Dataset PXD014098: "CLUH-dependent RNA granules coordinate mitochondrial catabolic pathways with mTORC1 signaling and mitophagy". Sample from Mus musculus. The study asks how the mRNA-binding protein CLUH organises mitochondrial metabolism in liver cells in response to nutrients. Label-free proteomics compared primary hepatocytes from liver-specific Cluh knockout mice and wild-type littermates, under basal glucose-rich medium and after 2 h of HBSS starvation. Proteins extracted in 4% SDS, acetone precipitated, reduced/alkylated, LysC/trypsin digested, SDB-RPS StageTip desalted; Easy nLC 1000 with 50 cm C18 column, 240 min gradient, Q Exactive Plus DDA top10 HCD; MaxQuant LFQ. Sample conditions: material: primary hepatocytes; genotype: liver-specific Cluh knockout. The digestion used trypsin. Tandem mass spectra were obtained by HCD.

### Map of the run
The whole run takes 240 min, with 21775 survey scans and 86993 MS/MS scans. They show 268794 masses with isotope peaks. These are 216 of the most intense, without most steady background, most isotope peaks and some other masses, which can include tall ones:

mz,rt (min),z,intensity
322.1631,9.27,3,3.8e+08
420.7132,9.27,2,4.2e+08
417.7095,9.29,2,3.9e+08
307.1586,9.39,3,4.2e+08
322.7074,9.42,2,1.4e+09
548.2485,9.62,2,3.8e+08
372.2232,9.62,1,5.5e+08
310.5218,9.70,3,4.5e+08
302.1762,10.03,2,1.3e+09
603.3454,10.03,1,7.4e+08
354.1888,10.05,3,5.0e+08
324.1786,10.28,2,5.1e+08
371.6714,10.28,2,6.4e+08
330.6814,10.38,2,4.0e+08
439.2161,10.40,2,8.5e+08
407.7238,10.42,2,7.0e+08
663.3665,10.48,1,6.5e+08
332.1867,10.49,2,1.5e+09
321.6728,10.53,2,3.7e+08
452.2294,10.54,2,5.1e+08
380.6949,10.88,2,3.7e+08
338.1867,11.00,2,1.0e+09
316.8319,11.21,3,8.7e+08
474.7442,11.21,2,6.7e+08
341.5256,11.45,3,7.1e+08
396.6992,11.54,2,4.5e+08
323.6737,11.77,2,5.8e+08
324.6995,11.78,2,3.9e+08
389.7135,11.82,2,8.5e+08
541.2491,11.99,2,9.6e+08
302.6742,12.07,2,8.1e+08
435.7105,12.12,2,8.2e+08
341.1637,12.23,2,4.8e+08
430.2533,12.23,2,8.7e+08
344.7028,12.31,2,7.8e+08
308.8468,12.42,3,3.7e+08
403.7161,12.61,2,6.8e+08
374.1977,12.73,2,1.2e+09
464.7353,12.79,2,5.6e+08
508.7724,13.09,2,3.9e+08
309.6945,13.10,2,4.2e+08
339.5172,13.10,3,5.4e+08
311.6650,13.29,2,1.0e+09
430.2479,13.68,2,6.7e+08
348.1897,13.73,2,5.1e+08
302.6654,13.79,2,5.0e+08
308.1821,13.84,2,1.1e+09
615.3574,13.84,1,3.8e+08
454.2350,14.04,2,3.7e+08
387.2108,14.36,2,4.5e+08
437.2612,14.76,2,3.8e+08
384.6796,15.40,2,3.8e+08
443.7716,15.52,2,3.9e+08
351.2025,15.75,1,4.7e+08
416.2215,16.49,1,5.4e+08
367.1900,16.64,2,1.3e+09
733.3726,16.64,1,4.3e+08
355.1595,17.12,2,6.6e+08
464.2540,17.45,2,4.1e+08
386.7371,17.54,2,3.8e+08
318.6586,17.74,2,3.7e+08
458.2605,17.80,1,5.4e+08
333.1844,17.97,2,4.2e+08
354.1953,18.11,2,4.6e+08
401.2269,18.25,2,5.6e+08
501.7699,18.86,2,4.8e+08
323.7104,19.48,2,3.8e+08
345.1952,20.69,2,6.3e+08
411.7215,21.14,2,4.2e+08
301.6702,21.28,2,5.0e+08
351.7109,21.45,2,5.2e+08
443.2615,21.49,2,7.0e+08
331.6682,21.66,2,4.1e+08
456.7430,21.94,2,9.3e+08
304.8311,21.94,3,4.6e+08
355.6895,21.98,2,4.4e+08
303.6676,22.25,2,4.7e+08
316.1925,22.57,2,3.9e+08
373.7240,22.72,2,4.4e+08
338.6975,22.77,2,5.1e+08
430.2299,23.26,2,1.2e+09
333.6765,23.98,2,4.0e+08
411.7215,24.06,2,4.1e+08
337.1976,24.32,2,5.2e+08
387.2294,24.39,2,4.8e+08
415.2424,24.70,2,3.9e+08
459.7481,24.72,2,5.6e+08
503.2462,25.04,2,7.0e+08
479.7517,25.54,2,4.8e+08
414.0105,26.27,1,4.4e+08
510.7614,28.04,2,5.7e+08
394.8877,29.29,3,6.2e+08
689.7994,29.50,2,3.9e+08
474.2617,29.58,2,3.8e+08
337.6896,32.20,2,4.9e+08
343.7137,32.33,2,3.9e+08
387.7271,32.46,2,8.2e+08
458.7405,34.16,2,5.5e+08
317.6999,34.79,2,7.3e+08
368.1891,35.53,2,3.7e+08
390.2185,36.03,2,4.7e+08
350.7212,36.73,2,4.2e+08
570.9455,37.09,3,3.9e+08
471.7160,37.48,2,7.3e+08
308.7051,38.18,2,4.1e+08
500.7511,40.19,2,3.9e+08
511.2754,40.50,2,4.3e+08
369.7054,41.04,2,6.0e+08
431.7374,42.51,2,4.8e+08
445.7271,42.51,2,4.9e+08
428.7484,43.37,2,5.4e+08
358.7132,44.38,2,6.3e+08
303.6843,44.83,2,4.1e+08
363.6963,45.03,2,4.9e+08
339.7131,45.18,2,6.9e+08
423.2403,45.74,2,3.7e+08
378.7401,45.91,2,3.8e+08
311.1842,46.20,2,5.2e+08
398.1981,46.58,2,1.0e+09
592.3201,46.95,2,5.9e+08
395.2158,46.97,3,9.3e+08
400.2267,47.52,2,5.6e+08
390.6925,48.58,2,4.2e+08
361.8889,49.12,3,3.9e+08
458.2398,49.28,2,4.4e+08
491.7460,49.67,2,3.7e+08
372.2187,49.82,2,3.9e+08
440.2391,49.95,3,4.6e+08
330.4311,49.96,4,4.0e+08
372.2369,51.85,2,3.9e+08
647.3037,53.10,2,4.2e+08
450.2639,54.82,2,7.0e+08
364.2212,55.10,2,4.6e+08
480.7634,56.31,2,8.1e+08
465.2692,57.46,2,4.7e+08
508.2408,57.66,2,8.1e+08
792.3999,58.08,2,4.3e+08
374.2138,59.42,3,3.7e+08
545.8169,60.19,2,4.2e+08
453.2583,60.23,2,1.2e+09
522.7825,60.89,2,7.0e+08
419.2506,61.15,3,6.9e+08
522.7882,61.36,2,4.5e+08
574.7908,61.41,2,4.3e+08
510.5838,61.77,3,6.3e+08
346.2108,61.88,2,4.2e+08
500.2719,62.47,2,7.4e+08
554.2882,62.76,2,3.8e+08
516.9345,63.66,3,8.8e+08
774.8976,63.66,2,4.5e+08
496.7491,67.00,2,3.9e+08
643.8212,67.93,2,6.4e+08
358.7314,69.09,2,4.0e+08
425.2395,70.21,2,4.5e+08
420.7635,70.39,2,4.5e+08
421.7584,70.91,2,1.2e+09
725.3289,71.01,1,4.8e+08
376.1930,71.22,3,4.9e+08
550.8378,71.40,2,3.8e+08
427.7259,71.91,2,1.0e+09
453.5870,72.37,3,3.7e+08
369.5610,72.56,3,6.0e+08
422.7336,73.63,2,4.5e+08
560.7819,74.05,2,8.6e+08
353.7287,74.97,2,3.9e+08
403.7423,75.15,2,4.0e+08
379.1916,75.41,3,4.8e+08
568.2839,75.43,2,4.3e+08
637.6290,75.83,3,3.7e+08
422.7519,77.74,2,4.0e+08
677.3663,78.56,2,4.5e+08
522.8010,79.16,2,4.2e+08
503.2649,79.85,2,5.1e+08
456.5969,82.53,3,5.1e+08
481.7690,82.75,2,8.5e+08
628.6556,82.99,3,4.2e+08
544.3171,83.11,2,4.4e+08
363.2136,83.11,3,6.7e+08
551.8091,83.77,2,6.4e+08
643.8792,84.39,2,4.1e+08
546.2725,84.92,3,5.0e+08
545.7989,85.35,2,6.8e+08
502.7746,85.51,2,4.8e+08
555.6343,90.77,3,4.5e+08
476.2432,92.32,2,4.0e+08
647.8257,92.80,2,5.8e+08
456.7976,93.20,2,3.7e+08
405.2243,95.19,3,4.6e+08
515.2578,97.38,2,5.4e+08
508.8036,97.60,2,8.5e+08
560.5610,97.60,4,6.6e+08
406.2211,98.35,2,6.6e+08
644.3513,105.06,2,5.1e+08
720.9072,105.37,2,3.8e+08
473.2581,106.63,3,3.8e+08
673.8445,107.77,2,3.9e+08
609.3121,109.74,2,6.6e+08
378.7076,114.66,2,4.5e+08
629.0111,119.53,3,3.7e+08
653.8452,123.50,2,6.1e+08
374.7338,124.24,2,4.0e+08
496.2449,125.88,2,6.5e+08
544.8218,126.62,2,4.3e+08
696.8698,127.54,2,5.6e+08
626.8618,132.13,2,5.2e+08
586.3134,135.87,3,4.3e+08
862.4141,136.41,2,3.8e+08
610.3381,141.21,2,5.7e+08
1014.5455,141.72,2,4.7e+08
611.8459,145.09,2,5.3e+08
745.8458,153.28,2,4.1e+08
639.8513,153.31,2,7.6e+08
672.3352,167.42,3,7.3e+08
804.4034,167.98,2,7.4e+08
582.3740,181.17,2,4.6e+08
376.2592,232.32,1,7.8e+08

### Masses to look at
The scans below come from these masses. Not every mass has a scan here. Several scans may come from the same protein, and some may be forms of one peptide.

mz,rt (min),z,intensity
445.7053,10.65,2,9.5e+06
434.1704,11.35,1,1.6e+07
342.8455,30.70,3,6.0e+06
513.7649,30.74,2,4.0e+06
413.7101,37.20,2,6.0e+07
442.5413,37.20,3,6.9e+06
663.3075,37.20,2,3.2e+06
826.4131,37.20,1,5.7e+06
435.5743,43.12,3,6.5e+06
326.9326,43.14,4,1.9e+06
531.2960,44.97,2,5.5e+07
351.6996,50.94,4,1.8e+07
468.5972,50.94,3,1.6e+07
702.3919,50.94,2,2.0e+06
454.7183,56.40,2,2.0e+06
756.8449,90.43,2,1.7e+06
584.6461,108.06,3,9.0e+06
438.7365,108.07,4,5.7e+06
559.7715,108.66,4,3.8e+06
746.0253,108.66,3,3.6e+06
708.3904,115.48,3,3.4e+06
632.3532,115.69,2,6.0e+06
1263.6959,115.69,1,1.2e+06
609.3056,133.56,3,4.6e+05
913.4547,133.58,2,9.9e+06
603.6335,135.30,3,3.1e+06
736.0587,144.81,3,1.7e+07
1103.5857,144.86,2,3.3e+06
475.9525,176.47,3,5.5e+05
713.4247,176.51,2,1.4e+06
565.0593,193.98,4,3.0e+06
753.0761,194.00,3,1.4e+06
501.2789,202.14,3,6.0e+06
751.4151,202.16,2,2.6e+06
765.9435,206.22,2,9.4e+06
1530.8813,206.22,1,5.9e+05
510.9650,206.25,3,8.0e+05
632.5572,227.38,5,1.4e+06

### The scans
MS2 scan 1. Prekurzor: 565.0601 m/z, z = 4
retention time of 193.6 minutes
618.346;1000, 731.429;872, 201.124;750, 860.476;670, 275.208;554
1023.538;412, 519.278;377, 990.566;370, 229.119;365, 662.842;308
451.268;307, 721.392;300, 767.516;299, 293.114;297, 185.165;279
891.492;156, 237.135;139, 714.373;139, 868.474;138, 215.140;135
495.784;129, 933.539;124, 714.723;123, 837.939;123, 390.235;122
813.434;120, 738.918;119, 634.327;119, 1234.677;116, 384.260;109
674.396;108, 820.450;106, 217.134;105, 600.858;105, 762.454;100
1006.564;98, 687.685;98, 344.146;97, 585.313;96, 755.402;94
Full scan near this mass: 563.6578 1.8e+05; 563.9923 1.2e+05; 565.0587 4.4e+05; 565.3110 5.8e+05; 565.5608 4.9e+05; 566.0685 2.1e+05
Assignment: VEELLHVIGPFYEIVEDKK
Assignment confidence: 99%
Protein: Acyl-CoA-binding domain-containing protein 5 (Acbd5, Q5XG73)
Fragment annotation: 201.124 = a(2); 229.119 = b(2); 237.135 = internal HV; 275.208 = y(2); 293.114 = internal YE; 344.146 = internal VED; 390.235 = y(3); 495.784 = b(9)^2; 519.278 = y(4); 618.346 = y(5); 634.327 = y(10)^2; 662.842 = y(11)^2; 721.392 = b(6); 731.429 = y(6); 820.450 = b(7); 860.476 = y(7); 933.539 = b(8); 990.566 = b(9); 1023.538 = y(8); 1234.677 = b(11)

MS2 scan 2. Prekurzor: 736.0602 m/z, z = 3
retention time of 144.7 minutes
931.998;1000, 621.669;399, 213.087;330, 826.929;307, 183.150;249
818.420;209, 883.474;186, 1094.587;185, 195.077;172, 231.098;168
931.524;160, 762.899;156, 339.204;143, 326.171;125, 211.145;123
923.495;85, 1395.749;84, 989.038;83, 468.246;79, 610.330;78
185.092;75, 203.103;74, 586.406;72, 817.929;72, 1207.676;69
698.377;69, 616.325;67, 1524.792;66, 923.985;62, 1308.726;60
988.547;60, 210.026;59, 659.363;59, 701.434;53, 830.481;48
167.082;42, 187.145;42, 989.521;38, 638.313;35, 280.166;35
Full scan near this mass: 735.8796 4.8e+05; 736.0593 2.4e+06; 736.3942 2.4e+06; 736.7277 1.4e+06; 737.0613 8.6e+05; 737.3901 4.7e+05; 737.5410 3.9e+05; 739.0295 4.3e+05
Assignment: ETIPLQESTLYTEDRLGLK
Assignment confidence: 99%
Protein: Palmitoyl-protein thioesterase 1 (Ppt1, O88531)
Fragment annotation: 183.150 = internal IP-CO; 203.103 = a(2); 211.145 = internal IP; 213.087 = b(2)-H2O; 231.098 = b(2); 326.171 = b(3)-H2O; 339.204 = internal PLQ; 468.246 = internal PLQE; 586.406 = y(5); 621.669 = y(16)^3; 659.363 = y(17)^3; 698.377 = y(12)^2; 701.434 = y(6); 762.899 = y(13)^2; 817.929 = y(14)-H2O^2; 818.420 = y(14)-NH3^2; 826.929 = y(14)^2; 830.481 = y(7); 883.474 = y(15)^2; 923.495 = y(16)-NH3^2; 931.524 = y(8); 931.998 = y(16)^2; 988.547 = y(17)^2; 1094.587 = y(9); 1207.676 = y(10); 1308.726 = y(11); 1395.749 = y(12); 1524.792 = y(13)

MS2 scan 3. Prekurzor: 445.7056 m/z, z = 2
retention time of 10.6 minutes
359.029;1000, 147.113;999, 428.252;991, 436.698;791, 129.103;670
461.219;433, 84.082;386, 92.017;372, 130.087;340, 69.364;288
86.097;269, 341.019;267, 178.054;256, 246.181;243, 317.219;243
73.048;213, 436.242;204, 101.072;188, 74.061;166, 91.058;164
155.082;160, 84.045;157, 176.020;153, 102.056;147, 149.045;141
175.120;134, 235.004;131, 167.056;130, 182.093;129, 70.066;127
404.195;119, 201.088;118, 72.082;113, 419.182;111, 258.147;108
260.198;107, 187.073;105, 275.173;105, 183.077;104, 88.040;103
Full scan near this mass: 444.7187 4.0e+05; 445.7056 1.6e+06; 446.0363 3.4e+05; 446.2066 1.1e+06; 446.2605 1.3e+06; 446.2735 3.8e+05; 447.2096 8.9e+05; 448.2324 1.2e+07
Assignment: QATEGPC[+57.0215]K
Assignment confidence: 90%
Protein: Acyl-CoA-binding domain-containing protein 5 (Acbd5, Q5XG73)
Fragment annotation: 70.066 = imm P; 74.061 = imm T; 84.045 = imm E-H2O; 84.082 = imm K-NH3; 101.072 = a(1); 102.056 = imm E; 129.103 = y(1)-H2O; 130.087 = y(1)-NH3; 147.113 = y(1); 182.093 = b(2)-H2O; 183.077 = b(2)-NH3; 404.195 = y(3); 436.698 = p-H2O^2; 461.219 = y(4)

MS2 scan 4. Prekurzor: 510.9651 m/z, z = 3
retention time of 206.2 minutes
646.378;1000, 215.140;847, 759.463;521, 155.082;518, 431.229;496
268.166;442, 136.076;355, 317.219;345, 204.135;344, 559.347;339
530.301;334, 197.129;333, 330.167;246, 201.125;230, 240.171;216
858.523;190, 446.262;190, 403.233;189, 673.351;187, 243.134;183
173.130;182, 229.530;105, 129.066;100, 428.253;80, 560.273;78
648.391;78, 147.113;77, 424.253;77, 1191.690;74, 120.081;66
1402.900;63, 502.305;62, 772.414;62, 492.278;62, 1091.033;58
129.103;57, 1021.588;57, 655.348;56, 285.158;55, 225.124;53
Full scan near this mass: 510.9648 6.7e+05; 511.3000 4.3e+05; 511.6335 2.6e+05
Assignment: EIPGIYVLSLEIGK
Assignment confidence: 99%
Protein: Palmitoyl-protein thioesterase 1 (Ppt1, O88531)
Fragment annotation: 129.103 = y(1)-H2O; 136.076 = imm Y; 147.113 = y(1); 155.082 = internal PG; 173.130 = internal LS-CO; 201.125 = internal LS; 204.135 = y(2); 215.140 = a(2); 225.124 = b(2)-H2O; 243.134 = b(2); 268.166 = internal IPG; 317.219 = y(3); 330.167 = internal SLE; 428.253 = y(4)-H2O; 431.229 = internal PGIY; 446.262 = y(4); 492.278 = b(5)-H2O; 530.301 = internal PGIYV; 559.347 = y(5); 646.378 = y(6); 655.348 = b(6)-H2O; 673.351 = b(6); 759.463 = y(7); 858.523 = y(8); 1021.588 = y(9); 1191.690 = y(11)

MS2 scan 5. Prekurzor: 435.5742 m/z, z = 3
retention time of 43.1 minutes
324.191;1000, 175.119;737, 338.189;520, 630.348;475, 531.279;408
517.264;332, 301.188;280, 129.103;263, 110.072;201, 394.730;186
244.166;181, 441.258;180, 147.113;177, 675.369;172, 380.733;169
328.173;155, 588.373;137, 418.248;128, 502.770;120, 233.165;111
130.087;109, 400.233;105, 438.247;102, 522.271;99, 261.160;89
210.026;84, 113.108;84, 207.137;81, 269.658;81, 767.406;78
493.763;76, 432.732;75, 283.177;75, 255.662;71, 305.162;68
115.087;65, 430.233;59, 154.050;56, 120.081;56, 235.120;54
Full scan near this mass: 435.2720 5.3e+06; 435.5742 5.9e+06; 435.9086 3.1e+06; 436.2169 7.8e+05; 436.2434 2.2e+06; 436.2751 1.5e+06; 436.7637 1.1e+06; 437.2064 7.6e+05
Assignment: GNRIPHLSEGPK
Assignment confidence: 99%
Protein: Acyl-CoA-binding domain-containing protein 5 (Acbd5, Q5XG73)
Fragment annotation: 110.072 = imm H; 129.103 = y(1)-H2O; 130.087 = y(1)-NH3; 147.113 = y(1); 235.120 = internal PH; 244.166 = y(2); 269.658 = b(5)^2; 283.177 = y(3)-H2O; 301.188 = y(3); 328.173 = b(3); 338.189 = b(6)^2; 394.730 = b(7)^2; 430.233 = y(4); 432.732 = y(8)^2; 438.247 = b(8)^2; 441.258 = b(4); 493.763 = b(9)-H2O^2; 502.770 = b(9)^2; 517.264 = y(5); 522.271 = b(10)-H2O^2; 531.279 = b(10)^2; 630.348 = y(6); 675.369 = b(6); 767.406 = y(7)

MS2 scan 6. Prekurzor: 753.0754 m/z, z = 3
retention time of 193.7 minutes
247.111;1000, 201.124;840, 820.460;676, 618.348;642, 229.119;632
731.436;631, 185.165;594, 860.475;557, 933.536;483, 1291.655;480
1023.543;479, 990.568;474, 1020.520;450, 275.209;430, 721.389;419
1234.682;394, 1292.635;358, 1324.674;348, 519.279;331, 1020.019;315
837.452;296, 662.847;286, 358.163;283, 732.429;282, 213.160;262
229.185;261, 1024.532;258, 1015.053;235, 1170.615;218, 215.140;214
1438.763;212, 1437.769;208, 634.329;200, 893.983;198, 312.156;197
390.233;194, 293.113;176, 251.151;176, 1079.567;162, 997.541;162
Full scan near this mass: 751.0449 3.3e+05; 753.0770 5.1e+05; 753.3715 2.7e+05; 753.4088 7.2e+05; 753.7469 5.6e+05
The same neutral mass as scan 1, at another charge and at about the same time. Shared peaks include that scan's y(3), y(4), y(5), y(6), y(7), y(8), y(10)^2 and y(11)^2.
Assignment: VEELLHVIGPFYEIVEDKK
Assignment confidence: 99%
Protein: Acyl-CoA-binding domain-containing protein 5 (Acbd5, Q5XG73)
Fragment annotation: 185.165 = internal VI-CO; 201.124 = a(2); 213.160 = internal VI; 229.119 = b(2); 251.151 = internal LH; 275.209 = y(2); 293.113 = internal YE; 358.163 = b(3); 390.233 = y(3); 519.279 = y(4); 618.348 = y(5); 634.329 = y(10)^2; 662.847 = y(11)^2; 721.389 = b(6); 731.436 = y(6); 820.460 = b(7); 837.452 = y(14)^2; 860.475 = y(7); 893.983 = y(15)^2; 933.536 = b(8); 990.568 = b(9); 1015.053 = y(17)^2; 1023.543 = y(8); 1079.567 = y(18)^2; 1170.615 = y(9); 1234.682 = b(11); 1324.674 = y(11); 1437.769 = y(12); 1438.763 = y(12) M+1

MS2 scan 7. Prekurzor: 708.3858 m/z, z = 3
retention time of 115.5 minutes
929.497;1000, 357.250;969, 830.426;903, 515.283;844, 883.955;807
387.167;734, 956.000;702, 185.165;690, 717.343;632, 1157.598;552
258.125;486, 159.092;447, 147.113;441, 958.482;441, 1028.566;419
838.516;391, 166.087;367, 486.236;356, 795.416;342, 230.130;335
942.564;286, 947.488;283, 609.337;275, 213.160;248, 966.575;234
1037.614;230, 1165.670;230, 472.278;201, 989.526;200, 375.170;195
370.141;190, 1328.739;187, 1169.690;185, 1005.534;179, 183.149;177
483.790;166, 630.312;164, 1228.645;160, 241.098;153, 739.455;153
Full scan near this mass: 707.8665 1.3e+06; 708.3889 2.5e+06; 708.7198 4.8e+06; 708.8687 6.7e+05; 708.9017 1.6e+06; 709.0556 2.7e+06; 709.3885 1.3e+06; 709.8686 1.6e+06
Assignment: LVQERLVQAQYWHDPIK
Assignment confidence: 99%
Protein: Palmitoyl-protein thioesterase 1 (Ppt1, O88531)
Fragment annotation: 147.113 = y(1); 159.092 = imm W; 185.165 = a(2); 213.160 = b(2); 357.250 = y(3); 472.278 = y(4); 483.790 = b(8)^2; 609.337 = y(5); 739.455 = b(6); 795.416 = y(6); 838.516 = b(7); 883.955 = b(14)^2; 947.488 = y(15)-NH3^2; 956.000 = y(15)^2; 958.482 = y(7); 966.575 = b(8); 1005.534 = y(16)^2; 1037.614 = b(9); 1165.670 = b(10); 1328.739 = b(11)
Probably co-isolated: WAEVVLSDPEAAK, 2+, precursor 707.86. Ions: 258.125 = b(2); 387.167 = b(3); 486.236 = b(4); 515.283 = y(5); 630.312 = y(6); 717.343 = y(7); 830.426 = y(8); 929.497 = y(9); 1028.566 = y(10); 1228.645 = y(12)

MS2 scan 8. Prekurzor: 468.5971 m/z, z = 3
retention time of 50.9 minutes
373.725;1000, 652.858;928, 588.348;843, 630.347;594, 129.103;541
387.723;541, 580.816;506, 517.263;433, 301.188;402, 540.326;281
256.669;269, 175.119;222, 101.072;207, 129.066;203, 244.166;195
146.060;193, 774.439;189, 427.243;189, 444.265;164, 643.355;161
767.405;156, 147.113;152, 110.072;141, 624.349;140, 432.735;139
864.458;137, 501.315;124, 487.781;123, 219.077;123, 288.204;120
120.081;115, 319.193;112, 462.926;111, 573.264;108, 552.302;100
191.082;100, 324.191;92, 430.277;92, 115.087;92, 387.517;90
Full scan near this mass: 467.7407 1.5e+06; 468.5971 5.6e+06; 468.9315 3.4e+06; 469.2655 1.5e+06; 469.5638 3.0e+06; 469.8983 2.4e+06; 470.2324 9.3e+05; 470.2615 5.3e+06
Relative to scan 5, the neutral mass is about 99.07 Da heavier. The peaks in common include that scan's y(1), y(2), y(3), y(5), y(6), y(7) and y(8)^2. Shifted by that mass, divided by the ion's charge: that scan's b(3) to 427.243 (b(4) here), b(4) to 540.326 (b(5) here), b(5)^2 to 319.193 (b(6)^2 here), b(6) to 774.439 (b(7) here), b(6)^2 to 387.723 (b(7)^2 here).
Assignment: VGNRIPHLSEGPK
Assignment confidence: 99%
Protein: a variant or close relative of Acyl-CoA-binding domain-containing protein 5 (Acbd5, Q5XG73)
Fragment annotation: 110.072 = imm H; 129.103 = a(2); 147.113 = y(1); 244.166 = y(2); 301.188 = y(3); 319.193 = b(6)^2; 387.723 = b(7)^2; 427.243 = b(4); 432.735 = y(8)^2; 444.265 = b(8)^2; 462.926 = p-NH3^3; 487.781 = b(9)^2; 517.263 = y(5); 540.326 = b(5); 552.302 = b(10)^2; 580.816 = b(11)^2; 624.349 = y(11)^2; 630.347 = y(6); 652.858 = y(12)^2; 767.405 = y(7); 774.439 = b(7); 864.458 = y(8)

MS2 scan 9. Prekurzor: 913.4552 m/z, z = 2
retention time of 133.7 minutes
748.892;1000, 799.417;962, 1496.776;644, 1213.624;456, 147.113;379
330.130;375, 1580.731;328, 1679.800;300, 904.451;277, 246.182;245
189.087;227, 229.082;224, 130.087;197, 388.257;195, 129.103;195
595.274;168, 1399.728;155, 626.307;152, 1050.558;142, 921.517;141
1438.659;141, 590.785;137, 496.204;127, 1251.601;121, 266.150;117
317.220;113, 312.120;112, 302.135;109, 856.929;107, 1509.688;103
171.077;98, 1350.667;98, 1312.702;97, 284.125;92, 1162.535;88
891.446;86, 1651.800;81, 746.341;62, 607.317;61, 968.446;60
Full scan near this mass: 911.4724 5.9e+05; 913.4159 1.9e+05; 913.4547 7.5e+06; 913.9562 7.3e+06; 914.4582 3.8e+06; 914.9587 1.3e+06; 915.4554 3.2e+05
Assignment: [+42.0106]-ADTPSVYETRFEAAVK
Assignment confidence: 99%
Protein: Acyl-CoA-binding domain-containing protein 5 (Acbd5, Q5XG73)
Fragment annotation: 129.103 = y(1)-H2O; 130.087 = y(1)-NH3; 147.113 = y(1); 229.082 = b(2); 246.182 = y(2); 302.135 = a(3); 312.120 = b(3)-H2O; 317.220 = y(3); 330.130 = b(3); 388.257 = y(4); 496.204 = b(5)-H2O; 595.274 = b(6)-H2O; 607.317 = y(10)^2; 746.341 = b(13)-H2O^2; 748.892 = y(13)^2; 799.417 = y(14)^2; 856.929 = y(15)^2; 904.451 = p-H2O^2; 921.517 = y(8); 1050.558 = y(9); 1162.535 = b(10); 1213.624 = y(10); 1312.702 = y(11); 1399.728 = y(12); 1438.659 = b(12); 1496.776 = y(13); 1509.688 = b(13); 1580.731 = b(14); 1651.800 = a(15); 1679.800 = b(15)

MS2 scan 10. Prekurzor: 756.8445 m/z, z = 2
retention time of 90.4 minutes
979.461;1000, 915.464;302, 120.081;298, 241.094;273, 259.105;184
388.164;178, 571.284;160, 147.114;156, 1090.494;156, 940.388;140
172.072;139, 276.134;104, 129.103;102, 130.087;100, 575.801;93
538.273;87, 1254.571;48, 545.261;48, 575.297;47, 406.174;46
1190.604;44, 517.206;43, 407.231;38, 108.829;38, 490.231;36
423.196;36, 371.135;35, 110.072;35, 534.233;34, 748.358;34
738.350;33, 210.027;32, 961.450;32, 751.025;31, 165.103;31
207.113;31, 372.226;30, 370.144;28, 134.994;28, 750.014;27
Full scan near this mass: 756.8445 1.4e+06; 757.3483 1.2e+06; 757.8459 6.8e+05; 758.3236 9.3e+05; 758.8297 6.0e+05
Assignment: NGSFQPTNEMM[+15.9949]LK
Assignment confidence: 85%
Alternative assignments: NGSFQPTNEM[+15.9949]MLK, probability 10%
Protein: Acyl-CoA-binding domain-containing protein 5 (Acbd5, Q5XG73)
Fragment annotation for the first candidate: 120.081 = imm F; 129.103 = y(1)-H2O; 130.087 = y(1)-NH3; 147.114 = y(1); 172.072 = b(2); 241.094 = b(3)-H2O; 259.105 = b(3); 276.134 = internal FQ; 388.164 = b(4)-H2O; 406.174 = b(4); 407.231 = y(3); 490.231 = y(8)^2; 517.206 = b(5)-NH3; 534.233 = b(5); 538.273 = y(4); 545.261 = y(9)-H2O^2; 915.464 = y(8)-CH4SO; 961.450 = y(8)-H2O; 979.461 = y(8); 1090.494 = y(9)-NH3; 1254.571 = y(10)

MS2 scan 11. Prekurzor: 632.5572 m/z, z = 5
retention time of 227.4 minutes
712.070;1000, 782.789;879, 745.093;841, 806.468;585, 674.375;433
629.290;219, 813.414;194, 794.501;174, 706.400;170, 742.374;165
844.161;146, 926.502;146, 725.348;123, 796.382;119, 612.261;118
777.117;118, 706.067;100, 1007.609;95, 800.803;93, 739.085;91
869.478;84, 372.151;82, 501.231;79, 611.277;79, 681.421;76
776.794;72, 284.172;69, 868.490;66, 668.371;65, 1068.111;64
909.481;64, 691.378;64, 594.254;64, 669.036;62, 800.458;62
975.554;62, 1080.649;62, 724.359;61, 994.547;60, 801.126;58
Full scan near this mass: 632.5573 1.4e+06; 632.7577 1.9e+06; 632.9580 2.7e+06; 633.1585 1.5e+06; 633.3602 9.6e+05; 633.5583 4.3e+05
Assignment: GSLNEQIALVLIRLQEDMQNVLQRLHK
Assignment confidence: 90%
Protein: Acyl-CoA-binding domain-containing protein 5 (Acbd5, Q5XG73)
Fragment annotation: 284.172 = y(2); 372.151 = internal NEQ; 501.231 = b(5); 611.277 = b(6)-H2O; 612.261 = b(6)-NH3; 629.290 = b(6); 674.375 = y(16)^3; 681.421 = y(5); 691.378 = y(11)^2; 712.070 = y(17)^3; 724.359 = b(7)-H2O; 725.348 = b(7)-NH3; 742.374 = b(7); 745.093 = y(18)^3; 782.789 = y(19)^3; 794.501 = y(6); 796.382 = b(8)-NH3; 806.468 = y(20)^3; 813.414 = b(8); 844.161 = y(21)^3; 926.502 = b(9); 1007.609 = y(8)

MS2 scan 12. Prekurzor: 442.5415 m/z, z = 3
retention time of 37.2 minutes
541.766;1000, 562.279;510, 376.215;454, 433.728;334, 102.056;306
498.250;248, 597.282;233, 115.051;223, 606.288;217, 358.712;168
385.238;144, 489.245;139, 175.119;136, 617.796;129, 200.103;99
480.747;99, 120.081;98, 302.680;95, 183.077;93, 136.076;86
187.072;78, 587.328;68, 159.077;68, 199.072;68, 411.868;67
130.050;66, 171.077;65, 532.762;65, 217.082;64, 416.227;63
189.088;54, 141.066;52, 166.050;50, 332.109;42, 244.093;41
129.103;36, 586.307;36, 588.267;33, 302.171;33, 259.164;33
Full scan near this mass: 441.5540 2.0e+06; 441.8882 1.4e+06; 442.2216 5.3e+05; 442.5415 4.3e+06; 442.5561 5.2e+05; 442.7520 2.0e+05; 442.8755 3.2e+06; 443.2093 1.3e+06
Assignment: GGESEDFSSVRR
Assignment confidence: 99%
Protein: Acyl-CoA-binding domain-containing protein 5 (Acbd5, Q5XG73)
Fragment annotation: 102.056 = imm E; 115.051 = b(2); 120.081 = imm F; 159.077 = internal GE-CO; 175.119 = y(1); 187.072 = internal GE; 189.088 = internal ES-CO; 199.072 = internal ES-H2O; 217.082 = internal ES; 244.093 = b(3); 259.164 = y(4)^2; 302.680 = y(5)^2; 332.109 = internal SED; 376.215 = y(6)^2; 433.728 = y(7)^2; 489.245 = y(8)-H2O^2; 498.250 = y(8)^2; 532.762 = y(9)-H2O^2; 541.766 = y(9)^2; 587.328 = y(5)-NH3; 597.282 = y(10)-H2O^2; 606.288 = y(10)^2

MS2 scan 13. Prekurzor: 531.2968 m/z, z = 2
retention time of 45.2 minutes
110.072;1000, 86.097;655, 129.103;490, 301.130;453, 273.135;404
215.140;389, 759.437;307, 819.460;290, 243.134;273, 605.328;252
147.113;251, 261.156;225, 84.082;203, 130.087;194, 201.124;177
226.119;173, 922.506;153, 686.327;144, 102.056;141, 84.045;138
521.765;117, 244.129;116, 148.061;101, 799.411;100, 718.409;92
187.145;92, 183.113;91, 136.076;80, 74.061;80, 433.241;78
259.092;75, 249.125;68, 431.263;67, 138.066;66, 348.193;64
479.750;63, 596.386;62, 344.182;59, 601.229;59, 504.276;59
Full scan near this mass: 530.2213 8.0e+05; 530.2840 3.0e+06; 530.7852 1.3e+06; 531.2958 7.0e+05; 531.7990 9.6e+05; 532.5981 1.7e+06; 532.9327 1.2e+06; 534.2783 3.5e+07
Assignment: LETLTASQAK
Assignment confidence: 99%
Protein: Acyl-CoA-binding domain-containing protein 5 (Acbd5, Q5XG73)
Fragment annotation: 74.061 = imm T; 84.045 = imm E-H2O; 84.082 = imm K-NH3; 86.097 = imm L/I; 102.056 = imm E; 129.103 = y(1)-H2O; 130.087 = y(1)-NH3; 147.113 = y(1); 201.124 = y(2)-NH3; 215.140 = a(2); 243.134 = b(2); 244.129 = y(5)-NH3^2; 344.182 = b(3); 433.241 = y(4); 504.276 = y(5); 605.328 = y(6); 718.409 = y(7); 819.460 = y(8)

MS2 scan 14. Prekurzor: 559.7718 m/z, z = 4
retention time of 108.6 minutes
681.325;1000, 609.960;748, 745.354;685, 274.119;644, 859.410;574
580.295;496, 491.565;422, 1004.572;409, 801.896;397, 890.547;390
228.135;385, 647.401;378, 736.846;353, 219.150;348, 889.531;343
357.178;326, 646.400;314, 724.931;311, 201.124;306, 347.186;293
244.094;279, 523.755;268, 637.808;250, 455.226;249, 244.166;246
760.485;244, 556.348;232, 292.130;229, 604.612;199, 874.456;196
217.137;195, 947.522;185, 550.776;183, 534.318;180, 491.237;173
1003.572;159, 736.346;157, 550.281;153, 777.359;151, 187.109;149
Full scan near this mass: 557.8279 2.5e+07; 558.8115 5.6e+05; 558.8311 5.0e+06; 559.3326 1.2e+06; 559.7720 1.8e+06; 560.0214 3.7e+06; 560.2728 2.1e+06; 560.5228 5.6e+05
Assignment: GSFVQDIQSDIHTDSSRSTR
Assignment confidence: 99%
Protein: Acyl-CoA-binding domain-containing protein 5 (Acbd5, Q5XG73)
Fragment annotation: 228.135 = internal VQ; 244.094 = internal QD; 274.119 = b(3)-H2O; 292.130 = b(3); 347.186 = y(6)^2; 357.178 = internal QDI; 455.226 = y(8)^2; 523.755 = y(9)^2; 580.295 = y(10)^2; 637.808 = y(11)^2; 681.325 = y(12)^2; 736.346 = y(13)-H2O^2; 736.846 = y(13)-NH3^2; 745.354 = y(13)^2; 801.896 = y(14)^2; 859.410 = y(15)^2

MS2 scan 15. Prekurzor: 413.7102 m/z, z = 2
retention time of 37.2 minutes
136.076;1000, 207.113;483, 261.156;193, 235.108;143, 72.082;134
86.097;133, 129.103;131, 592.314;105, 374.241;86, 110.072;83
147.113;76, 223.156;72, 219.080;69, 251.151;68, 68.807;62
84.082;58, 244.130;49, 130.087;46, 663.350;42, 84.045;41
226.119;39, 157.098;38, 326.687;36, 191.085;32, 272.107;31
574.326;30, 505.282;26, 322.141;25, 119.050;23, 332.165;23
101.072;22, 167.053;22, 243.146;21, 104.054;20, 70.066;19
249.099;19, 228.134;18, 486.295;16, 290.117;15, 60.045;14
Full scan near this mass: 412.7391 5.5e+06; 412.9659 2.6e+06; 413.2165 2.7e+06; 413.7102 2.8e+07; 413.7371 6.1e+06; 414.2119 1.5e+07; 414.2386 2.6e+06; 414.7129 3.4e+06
Assignment: YASMINK
Assignment confidence: 99%
Protein: NADH dehydrogenase [ubiquinone] 1 alpha subcomplex subunit 3 (Ndufa3, Q9CQ91)
Fragment annotation: 60.045 = imm S; 84.082 = imm K-NH3; 86.097 = imm L/I; 104.054 = imm M; 129.103 = y(1)-H2O; 130.087 = y(1)-NH3; 136.076 = imm Y; 147.113 = y(1); 191.085 = internal SM-CO; 207.113 = a(2); 219.080 = internal SM; 228.134 = internal IN; 235.108 = b(2); 243.146 = y(2)-H2O; 244.130 = y(2)-NH3; 261.156 = y(2); 272.107 = internal ASM-H2O; 290.117 = internal ASM; 322.141 = b(3); 332.165 = internal SMI; 374.241 = y(3); 505.282 = y(4); 592.314 = y(5); 663.350 = y(6)

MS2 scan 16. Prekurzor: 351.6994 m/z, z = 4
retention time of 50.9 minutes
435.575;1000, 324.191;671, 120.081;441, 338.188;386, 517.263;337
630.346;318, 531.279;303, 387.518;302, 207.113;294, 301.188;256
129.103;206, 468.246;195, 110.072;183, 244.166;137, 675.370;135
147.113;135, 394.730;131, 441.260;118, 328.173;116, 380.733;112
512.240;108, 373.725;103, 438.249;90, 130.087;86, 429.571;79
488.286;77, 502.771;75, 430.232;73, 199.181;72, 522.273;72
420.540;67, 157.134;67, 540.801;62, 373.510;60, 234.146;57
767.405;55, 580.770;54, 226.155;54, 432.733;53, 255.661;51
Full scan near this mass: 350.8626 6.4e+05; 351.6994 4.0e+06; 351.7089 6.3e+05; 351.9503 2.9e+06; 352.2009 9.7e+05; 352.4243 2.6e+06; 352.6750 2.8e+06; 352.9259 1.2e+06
Same neutral mass as scan 8, at another charge and at about the same time. The peaks in common include scan 8's y(1), y(2), y(3), y(5), y(6), y(7) and y(8)^2.
Assignment: VGNRIPHLSEGPK
Assignment confidence: 99%
Protein: a variant or close relative of Acyl-CoA-binding domain-containing protein 5 (Acbd5, Q5XG73)
Fragment annotation: 110.072 = imm H; 129.103 = a(2); 130.087 = y(1)-NH3; 147.113 = y(1); 226.155 = y(2)-H2O; 244.166 = y(2); 301.188 = y(3); 328.173 = internal GNR; 430.232 = y(4); 432.733 = y(8)^2; 435.575 = y(12)^3; 441.260 = internal GNRI; 517.263 = y(5); 630.346 = y(6); 767.405 = y(7)

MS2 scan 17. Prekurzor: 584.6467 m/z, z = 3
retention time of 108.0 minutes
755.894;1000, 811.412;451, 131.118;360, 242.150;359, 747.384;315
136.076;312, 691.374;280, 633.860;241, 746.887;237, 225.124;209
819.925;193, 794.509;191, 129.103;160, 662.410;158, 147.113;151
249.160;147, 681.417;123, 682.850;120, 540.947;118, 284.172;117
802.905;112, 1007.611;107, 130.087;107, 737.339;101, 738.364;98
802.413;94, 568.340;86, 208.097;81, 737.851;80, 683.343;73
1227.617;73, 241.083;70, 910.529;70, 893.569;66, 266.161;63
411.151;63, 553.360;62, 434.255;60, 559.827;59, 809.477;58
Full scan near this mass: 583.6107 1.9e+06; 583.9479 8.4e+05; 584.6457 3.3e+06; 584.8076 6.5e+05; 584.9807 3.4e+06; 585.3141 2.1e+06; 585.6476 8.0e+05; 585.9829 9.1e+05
Compared with scan 11, the neutral mass is about 1406.83 Da lighter. Recurring here: scan 11's y(2), y(5), y(6), y(8) and y(11)^2.
Assignment: LQEDMQNVLQRLHK
Assignment confidence: 99%
Protein: Acyl-CoA-binding domain-containing protein 5 (Acbd5, Q5XG73)
Fragment annotation: 129.103 = y(1)-H2O; 130.087 = y(1)-NH3; 147.113 = y(1); 225.124 = b(2)-NH3; 242.150 = b(2); 266.161 = y(2)-H2O; 284.172 = y(2); 553.360 = y(4); 559.827 = y(9)-NH3^2; 568.340 = y(9)^2; 633.860 = y(10)^2; 681.417 = y(5); 691.374 = y(11)^2; 746.887 = y(12)-H2O^2; 747.384 = y(12)-NH3^2; 755.894 = y(12)^2; 794.509 = y(6); 811.412 = y(13)-NH3^2; 819.925 = y(13)^2; 893.569 = y(7); 1007.611 = y(8)

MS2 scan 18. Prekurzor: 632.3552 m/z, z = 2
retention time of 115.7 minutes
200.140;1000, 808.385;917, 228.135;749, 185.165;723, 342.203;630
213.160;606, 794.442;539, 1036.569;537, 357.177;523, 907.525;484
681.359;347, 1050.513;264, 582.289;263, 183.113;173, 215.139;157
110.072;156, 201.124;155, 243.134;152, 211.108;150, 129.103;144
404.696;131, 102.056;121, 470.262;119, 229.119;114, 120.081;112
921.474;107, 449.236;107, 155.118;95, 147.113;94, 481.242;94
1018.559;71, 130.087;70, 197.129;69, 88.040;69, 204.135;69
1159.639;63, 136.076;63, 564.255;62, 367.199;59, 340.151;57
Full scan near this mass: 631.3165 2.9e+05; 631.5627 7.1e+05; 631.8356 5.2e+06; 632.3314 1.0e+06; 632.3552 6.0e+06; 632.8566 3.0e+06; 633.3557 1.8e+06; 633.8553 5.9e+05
Assignment: NLEIIVTNGYK
Assignment confidence: 90%
Protein: Acyl-CoA-binding domain-containing protein 5 (Acbd5, Q5XG73)
Fragment annotation: 102.056 = imm E; 129.103 = y(1)-H2O; 130.087 = y(1)-NH3; 136.076 = imm Y; 147.113 = y(1); 183.113 = internal VT-H2O; 185.165 = internal IV-CO; 200.140 = a(2); 201.124 = internal VT; 211.108 = b(2)-NH3; 213.160 = internal IV; 215.139 = internal LE-CO; 228.135 = b(2); 243.134 = internal LE; 340.151 = b(3)-NH3; 357.177 = b(3); 367.199 = y(3); 470.262 = b(4); 481.242 = y(4); 582.289 = y(5); 681.359 = y(6); 794.442 = y(7); 907.525 = y(8); 1018.559 = y(9)-H2O; 1036.569 = y(9)

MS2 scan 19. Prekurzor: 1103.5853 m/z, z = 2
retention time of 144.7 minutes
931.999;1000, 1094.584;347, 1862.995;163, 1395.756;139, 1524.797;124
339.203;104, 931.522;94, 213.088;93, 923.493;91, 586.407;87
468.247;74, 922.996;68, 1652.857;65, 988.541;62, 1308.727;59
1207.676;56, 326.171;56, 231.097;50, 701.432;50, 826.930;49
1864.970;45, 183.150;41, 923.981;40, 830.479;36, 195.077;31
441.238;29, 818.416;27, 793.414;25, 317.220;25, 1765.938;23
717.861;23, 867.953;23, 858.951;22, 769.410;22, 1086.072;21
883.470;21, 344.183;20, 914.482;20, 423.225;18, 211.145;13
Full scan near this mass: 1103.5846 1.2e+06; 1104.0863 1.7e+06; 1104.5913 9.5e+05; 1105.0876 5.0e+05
Same neutral mass as scan 2, at another charge and at about the same time. The peaks in common include scan 2's y(10), y(11), y(12), y(13), y(14)^2, y(15)^2, y(16)^2 and y(17)^2.
Assignment: ETIPLQESTLYTEDRLGLK
Assignment confidence: 99%
Protein: Palmitoyl-protein thioesterase 1 (Ppt1, O88531)
Fragment annotation: 183.150 = internal IP-CO; 211.145 = internal IP; 213.088 = b(2)-H2O; 231.097 = b(2); 317.220 = y(3); 326.171 = b(3)-H2O; 339.203 = internal PLQ; 344.183 = b(3); 423.225 = b(4)-H2O; 441.238 = b(4); 468.247 = internal PLQE; 586.407 = y(5); 701.432 = y(6); 793.414 = b(7)-H2O; 818.416 = y(14)-NH3^2; 826.930 = y(14)^2; 830.479 = y(7); 883.470 = y(15)^2; 922.996 = y(16)-H2O^2; 923.493 = y(16)-NH3^2; 931.522 = y(8); 931.999 = y(16)^2; 988.541 = y(17)^2; 1094.584 = y(9); 1207.676 = y(10); 1308.727 = y(11); 1395.756 = y(12); 1524.797 = y(13); 1652.857 = y(14); 1765.938 = y(15); 1862.995 = y(16)

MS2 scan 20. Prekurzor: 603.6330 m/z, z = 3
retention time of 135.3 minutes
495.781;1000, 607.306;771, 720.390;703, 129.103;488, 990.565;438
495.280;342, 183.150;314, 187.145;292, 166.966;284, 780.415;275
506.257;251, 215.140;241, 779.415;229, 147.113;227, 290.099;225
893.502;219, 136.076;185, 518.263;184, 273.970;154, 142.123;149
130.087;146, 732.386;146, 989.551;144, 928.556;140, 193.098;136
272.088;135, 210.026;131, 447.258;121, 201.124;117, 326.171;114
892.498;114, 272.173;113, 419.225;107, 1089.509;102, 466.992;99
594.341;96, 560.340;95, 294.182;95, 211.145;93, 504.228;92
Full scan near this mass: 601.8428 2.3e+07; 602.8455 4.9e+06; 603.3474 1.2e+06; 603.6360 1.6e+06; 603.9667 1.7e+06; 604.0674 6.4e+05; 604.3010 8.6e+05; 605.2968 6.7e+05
Assignment: SSDLTSDLGNVLTSSNAK
Assignment confidence: 90%
Protein: Acyl-CoA-binding domain-containing protein 5 (Acbd5, Q5XG73)
Fragment annotation: 129.103 = y(1)-H2O; 130.087 = y(1)-NH3; 147.113 = y(1); 201.124 = y(2)-NH3; 272.088 = b(3)-H2O; 290.099 = b(3); 419.225 = y(4); 504.228 = b(5); 506.257 = y(5); 607.306 = y(6); 720.390 = y(7); 1089.509 = b(11)

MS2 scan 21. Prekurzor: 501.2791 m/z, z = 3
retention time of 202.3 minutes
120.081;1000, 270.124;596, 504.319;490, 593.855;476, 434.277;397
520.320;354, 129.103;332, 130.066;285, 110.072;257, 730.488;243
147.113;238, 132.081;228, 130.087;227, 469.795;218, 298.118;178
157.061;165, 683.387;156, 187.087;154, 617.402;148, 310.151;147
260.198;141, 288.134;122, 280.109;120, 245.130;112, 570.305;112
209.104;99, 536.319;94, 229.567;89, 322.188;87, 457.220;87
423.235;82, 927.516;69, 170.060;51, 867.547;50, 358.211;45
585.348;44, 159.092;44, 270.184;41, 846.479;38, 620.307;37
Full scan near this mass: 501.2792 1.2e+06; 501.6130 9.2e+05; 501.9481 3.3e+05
Assignment: EWFTAHIIPFLK
Assignment confidence: 99%
Protein: Palmitoyl-protein thioesterase 1 (Ppt1, O88531)
Fragment annotation: 110.072 = imm H; 120.081 = imm F; 129.103 = y(1)-H2O; 130.087 = y(1)-NH3; 147.113 = y(1); 159.092 = imm W; 209.104 = internal AH; 245.130 = internal PF; 260.198 = y(2); 288.134 = a(2); 298.118 = b(2)-H2O; 310.151 = internal TAH; 322.188 = internal AHI; 358.211 = internal IPF; 423.235 = internal TAHI; 434.277 = y(7)^2; 457.220 = internal FTAH; 469.795 = y(8)^2; 504.319 = y(4); 520.320 = y(9)^2; 593.855 = y(10)^2; 617.402 = y(5); 730.488 = y(6); 867.547 = y(7)

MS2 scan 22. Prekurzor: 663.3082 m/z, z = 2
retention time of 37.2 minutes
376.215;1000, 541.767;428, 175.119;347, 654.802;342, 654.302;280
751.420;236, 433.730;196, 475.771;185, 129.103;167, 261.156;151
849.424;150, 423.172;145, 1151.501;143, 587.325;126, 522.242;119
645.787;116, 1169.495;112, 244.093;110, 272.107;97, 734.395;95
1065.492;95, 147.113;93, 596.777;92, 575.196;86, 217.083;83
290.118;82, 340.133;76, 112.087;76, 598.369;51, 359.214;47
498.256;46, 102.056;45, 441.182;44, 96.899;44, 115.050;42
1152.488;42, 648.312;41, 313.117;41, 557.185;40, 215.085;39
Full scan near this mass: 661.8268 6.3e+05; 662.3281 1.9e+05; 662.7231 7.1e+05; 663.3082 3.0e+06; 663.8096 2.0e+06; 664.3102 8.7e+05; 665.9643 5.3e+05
Same neutral mass as scan 12, in a different charge state and at about the same time. Shared peaks include that scan's b(2), b(3), y(1), y(6)^2, y(7)^2 and y(9)^2.
Assignment: GGESEDFSSVRR
Assignment confidence: 99%
Protein: Acyl-CoA-binding domain-containing protein 5 (Acbd5, Q5XG73)
Fragment annotation: 102.056 = imm E; 112.087 = imm R-NH3; 115.050 = b(2); 175.119 = y(1); 217.083 = internal ES; 244.093 = b(3); 313.117 = b(4)-H2O; 376.215 = y(6)^2; 433.730 = y(7)^2; 541.767 = y(9)^2; 557.185 = b(6)-H2O; 575.196 = b(6); 587.325 = y(5)-NH3; 654.302 = p-H2O^2; 654.802 = p-NH3^2; 734.395 = y(6)-NH3; 751.420 = y(6); 849.424 = y(7)-NH3; 1065.492 = y(9)-NH3; 1151.501 = b(11)

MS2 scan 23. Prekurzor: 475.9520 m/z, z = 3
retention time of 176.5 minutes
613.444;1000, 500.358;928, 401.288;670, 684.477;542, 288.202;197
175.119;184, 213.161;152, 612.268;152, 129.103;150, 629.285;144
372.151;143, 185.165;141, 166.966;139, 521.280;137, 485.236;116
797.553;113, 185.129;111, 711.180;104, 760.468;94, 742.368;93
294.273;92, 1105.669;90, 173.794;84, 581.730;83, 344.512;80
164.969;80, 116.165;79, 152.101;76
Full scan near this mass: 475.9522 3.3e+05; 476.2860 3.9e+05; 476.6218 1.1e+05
Assignment: GSLNEQIALVLIR
Assignment confidence: 99%
Protein: Acyl-CoA-binding domain-containing protein 5 (Acbd5, Q5XG73)
Fragment annotation: 175.119 = y(1); 185.129 = internal IA; 185.165 = internal LV-CO; 213.161 = internal LV; 288.202 = y(2); 372.151 = internal NEQ; 401.288 = y(3); 485.236 = internal LNEQ; 500.358 = y(4); 612.268 = b(6)-NH3; 613.444 = y(5); 629.285 = b(6); 684.477 = y(6); 742.368 = b(7); 797.553 = y(7)

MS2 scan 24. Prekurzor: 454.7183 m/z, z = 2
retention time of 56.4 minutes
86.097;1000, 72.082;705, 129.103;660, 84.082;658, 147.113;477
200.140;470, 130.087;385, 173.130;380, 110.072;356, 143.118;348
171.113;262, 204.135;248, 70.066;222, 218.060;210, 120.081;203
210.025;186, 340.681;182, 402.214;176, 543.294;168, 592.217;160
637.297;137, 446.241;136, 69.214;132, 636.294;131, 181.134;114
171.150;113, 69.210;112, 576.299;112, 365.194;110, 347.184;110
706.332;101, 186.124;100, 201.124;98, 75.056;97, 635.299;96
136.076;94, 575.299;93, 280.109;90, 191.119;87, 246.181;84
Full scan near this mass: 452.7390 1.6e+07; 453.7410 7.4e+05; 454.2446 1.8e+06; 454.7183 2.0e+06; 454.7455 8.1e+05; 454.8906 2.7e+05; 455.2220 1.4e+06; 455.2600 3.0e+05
Assignment: KGSDSETGK
Assignment confidence: 60%
Alternative assignments: something unlisted, probability 40%
Protein: Teashirt homolog 1 (Tshz1, Q5DTH5), if the peptide is right
Fragment annotation: 84.082 = imm K-NH3; 129.103 = y(1)-H2O; 130.087 = y(1)-NH3; 147.113 = y(1); 186.124 = b(2); 204.135 = y(2); 636.294 = y(6)

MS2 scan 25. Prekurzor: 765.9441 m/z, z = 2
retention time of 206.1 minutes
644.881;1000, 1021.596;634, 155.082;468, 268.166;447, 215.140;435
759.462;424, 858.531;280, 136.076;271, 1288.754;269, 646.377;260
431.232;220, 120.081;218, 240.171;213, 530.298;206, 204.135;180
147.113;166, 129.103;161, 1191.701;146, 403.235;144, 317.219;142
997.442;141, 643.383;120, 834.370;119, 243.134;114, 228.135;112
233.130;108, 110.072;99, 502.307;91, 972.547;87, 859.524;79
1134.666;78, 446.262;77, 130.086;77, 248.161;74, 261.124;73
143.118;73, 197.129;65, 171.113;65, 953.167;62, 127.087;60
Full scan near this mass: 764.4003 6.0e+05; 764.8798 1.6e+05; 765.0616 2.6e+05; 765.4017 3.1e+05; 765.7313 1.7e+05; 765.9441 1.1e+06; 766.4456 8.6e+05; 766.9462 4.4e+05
Same neutral mass as scan 4, at another charge and at about the same time. Shared peaks include scan 4's y(2), y(3), y(4), y(6), y(7), y(8), y(9) and y(11).
Assignment: EIPGIYVLSLEIGK
Assignment confidence: 99%
Protein: Palmitoyl-protein thioesterase 1 (Ppt1, O88531)
Fragment annotation: 127.087 = internal PG-CO; 129.103 = y(1)-H2O; 130.086 = y(1)-NH3; 136.076 = imm Y; 143.118 = internal GI-CO; 147.113 = y(1); 155.082 = internal PG; 171.113 = internal GI; 204.135 = y(2); 215.140 = a(2); 243.134 = b(2); 268.166 = internal IPG; 317.219 = y(3); 431.232 = internal PGIY; 446.262 = y(4); 530.298 = internal PGIYV; 643.383 = internal PGIYVL; 644.881 = y(12)^2; 646.377 = y(6); 759.462 = y(7); 858.531 = y(8); 972.547 = b(9); 1021.596 = y(9); 1191.701 = y(11); 1288.754 = y(12)

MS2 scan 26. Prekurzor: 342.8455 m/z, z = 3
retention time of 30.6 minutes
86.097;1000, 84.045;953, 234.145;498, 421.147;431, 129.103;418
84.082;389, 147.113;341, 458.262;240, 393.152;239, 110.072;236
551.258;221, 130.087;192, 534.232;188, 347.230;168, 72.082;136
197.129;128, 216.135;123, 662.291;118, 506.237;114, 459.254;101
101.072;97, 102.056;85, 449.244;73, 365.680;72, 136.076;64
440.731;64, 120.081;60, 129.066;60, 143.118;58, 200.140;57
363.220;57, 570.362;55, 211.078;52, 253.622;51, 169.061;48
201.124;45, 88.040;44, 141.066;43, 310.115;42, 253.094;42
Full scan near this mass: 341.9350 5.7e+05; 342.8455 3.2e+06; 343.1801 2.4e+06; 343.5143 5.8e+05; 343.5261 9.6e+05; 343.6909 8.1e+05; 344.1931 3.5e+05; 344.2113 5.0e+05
Assignment: EGDHLQISK
Assignment confidence: 99%
Protein: Palmitoyl-protein thioesterase 1 (Ppt1, O88531)
Fragment annotation: 84.045 = imm E-H2O; 84.082 = imm K-NH3; 86.097 = imm L/I; 88.040 = imm D; 101.072 = imm Q; 102.056 = a(1); 110.072 = imm H; 129.103 = y(1)-H2O; 130.087 = y(1)-NH3; 147.113 = y(1); 169.061 = b(2)-H2O; 201.124 = internal IS; 211.078 = b(4)-H2O^2; 216.135 = y(2)-H2O; 234.145 = y(2); 253.094 = internal DH; 310.115 = internal GDH; 347.230 = y(3); 363.220 = y(6)^2; 421.147 = b(4)-H2O; 440.731 = y(8)-NH3^2; 449.244 = y(8)^2; 458.262 = y(4)-NH3; 534.232 = b(5)-H2O; 570.362 = y(5)-H2O; 662.291 = b(6)-H2O

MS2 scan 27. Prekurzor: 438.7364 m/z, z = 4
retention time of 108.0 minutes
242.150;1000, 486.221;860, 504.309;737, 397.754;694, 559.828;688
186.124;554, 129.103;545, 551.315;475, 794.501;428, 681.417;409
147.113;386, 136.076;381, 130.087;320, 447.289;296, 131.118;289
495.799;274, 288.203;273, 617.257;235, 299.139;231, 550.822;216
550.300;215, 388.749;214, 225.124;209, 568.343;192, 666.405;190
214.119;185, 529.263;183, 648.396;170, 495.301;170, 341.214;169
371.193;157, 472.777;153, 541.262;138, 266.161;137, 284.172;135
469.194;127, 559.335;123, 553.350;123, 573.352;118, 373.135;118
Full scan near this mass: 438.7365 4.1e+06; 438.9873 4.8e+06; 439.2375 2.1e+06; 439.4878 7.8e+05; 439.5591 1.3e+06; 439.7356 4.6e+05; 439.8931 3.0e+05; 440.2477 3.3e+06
The same neutral mass as scan 17, at another charge and at about the same time. Shared peaks include that scan's b(2), y(1), y(2), y(5), y(6) and y(9)^2.
Assignment: LQEDMQNVLQRLHK
Assignment confidence: 99%
Protein: Acyl-CoA-binding domain-containing protein 5 (Acbd5, Q5XG73)
Fragment annotation: 129.103 = y(1)-H2O; 130.087 = y(1)-NH3; 147.113 = y(1); 186.124 = internal NV-CO; 214.119 = internal NV; 225.124 = b(2)-NH3; 242.150 = b(2); 266.161 = y(2)-H2O; 284.172 = y(2); 341.214 = y(5)^2; 371.193 = b(3); 373.135 = internal QED; 397.754 = y(6)^2; 447.289 = y(7)^2; 469.194 = b(4)-NH3; 486.221 = b(4); 495.799 = y(8)-NH3^2; 504.309 = y(8)^2; 559.828 = y(9)-NH3^2; 568.343 = y(9)^2; 617.257 = b(5); 681.417 = y(5); 794.501 = y(6)

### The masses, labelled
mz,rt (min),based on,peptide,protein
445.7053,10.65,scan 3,QATEGPC[+57.0215]K,Acbd5
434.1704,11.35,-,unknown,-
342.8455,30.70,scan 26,EGDHLQISK,Ppt1
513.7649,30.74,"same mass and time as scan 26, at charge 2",EGDHLQISK,Ppt1
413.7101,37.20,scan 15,YASMINK,Ndufa3
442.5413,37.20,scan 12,GGESEDFSSVRR,Acbd5
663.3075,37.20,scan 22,GGESEDFSSVRR,Acbd5
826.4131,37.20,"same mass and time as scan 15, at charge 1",YASMINK,Ndufa3
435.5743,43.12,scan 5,GNRIPHLSEGPK,Acbd5
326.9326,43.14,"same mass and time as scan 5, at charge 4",GNRIPHLSEGPK,Acbd5
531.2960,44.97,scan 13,LETLTASQAK,Acbd5
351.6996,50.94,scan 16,VGNRIPHLSEGPK,a variant or close relative of Acbd5
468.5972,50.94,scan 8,VGNRIPHLSEGPK,a variant or close relative of Acbd5
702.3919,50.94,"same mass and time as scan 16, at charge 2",VGNRIPHLSEGPK,a variant or close relative of Acbd5
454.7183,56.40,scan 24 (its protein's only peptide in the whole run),KGSDSETGK (uncertain),"Tshz1, if the peptide is right (rests on one peptide)"
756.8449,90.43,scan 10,NGSFQPTNEMM[+15.9949]LK (site uncertain),Acbd5
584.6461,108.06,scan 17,LQEDMQNVLQRLHK,Acbd5
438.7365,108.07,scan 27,LQEDMQNVLQRLHK,Acbd5
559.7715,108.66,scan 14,GSFVQDIQSDIHTDSSRSTR,Acbd5
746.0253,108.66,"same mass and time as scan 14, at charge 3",GSFVQDIQSDIHTDSSRSTR,Acbd5
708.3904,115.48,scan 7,LVQERLVQAQYWHDPIK,Ppt1
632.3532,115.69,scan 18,NLEIIVTNGYK,Acbd5
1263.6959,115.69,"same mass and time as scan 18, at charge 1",NLEIIVTNGYK,Acbd5
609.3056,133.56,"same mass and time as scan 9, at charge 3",[+42.0106]-ADTPSVYETRFEAAVK,Acbd5
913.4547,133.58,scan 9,[+42.0106]-ADTPSVYETRFEAAVK,Acbd5
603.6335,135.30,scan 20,SSDLTSDLGNVLTSSNAK,Acbd5
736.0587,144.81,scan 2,ETIPLQESTLYTEDRLGLK,Ppt1
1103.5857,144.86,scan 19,ETIPLQESTLYTEDRLGLK,Ppt1
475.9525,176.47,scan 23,GSLNEQIALVLIR,Acbd5
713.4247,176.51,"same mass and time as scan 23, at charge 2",GSLNEQIALVLIR,Acbd5
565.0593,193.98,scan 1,VEELLHVIGPFYEIVEDKK,Acbd5
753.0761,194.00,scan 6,VEELLHVIGPFYEIVEDKK,Acbd5
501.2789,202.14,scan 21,EWFTAHIIPFLK,Ppt1
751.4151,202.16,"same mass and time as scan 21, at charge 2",EWFTAHIIPFLK,Ppt1
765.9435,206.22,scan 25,EIPGIYVLSLEIGK,Ppt1
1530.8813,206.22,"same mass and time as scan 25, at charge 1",EIPGIYVLSLEIGK,Ppt1
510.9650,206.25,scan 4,EIPGIYVLSLEIGK,Ppt1
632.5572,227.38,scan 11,GSLNEQIALVLIRLQEDMQNVLQRLHK,Acbd5

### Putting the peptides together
- Scans 1, 3, 5, 6, 8, 9, 10, 11, 12, 13, 14, 16, 17, 18, 20, 22, 23 and 27: 14 peptides of Acyl-CoA-binding domain-containing protein 5 (Acbd5, Q5XG73) or of its close relatives.
- Scans 2, 4, 7, 19, 21, 25 and 26: 5 peptides of Palmitoyl-protein thioesterase 1 (Ppt1, O88531). These scans cover residues 61-74, 175-191, 254-272 and 286-306 of its 306 residues.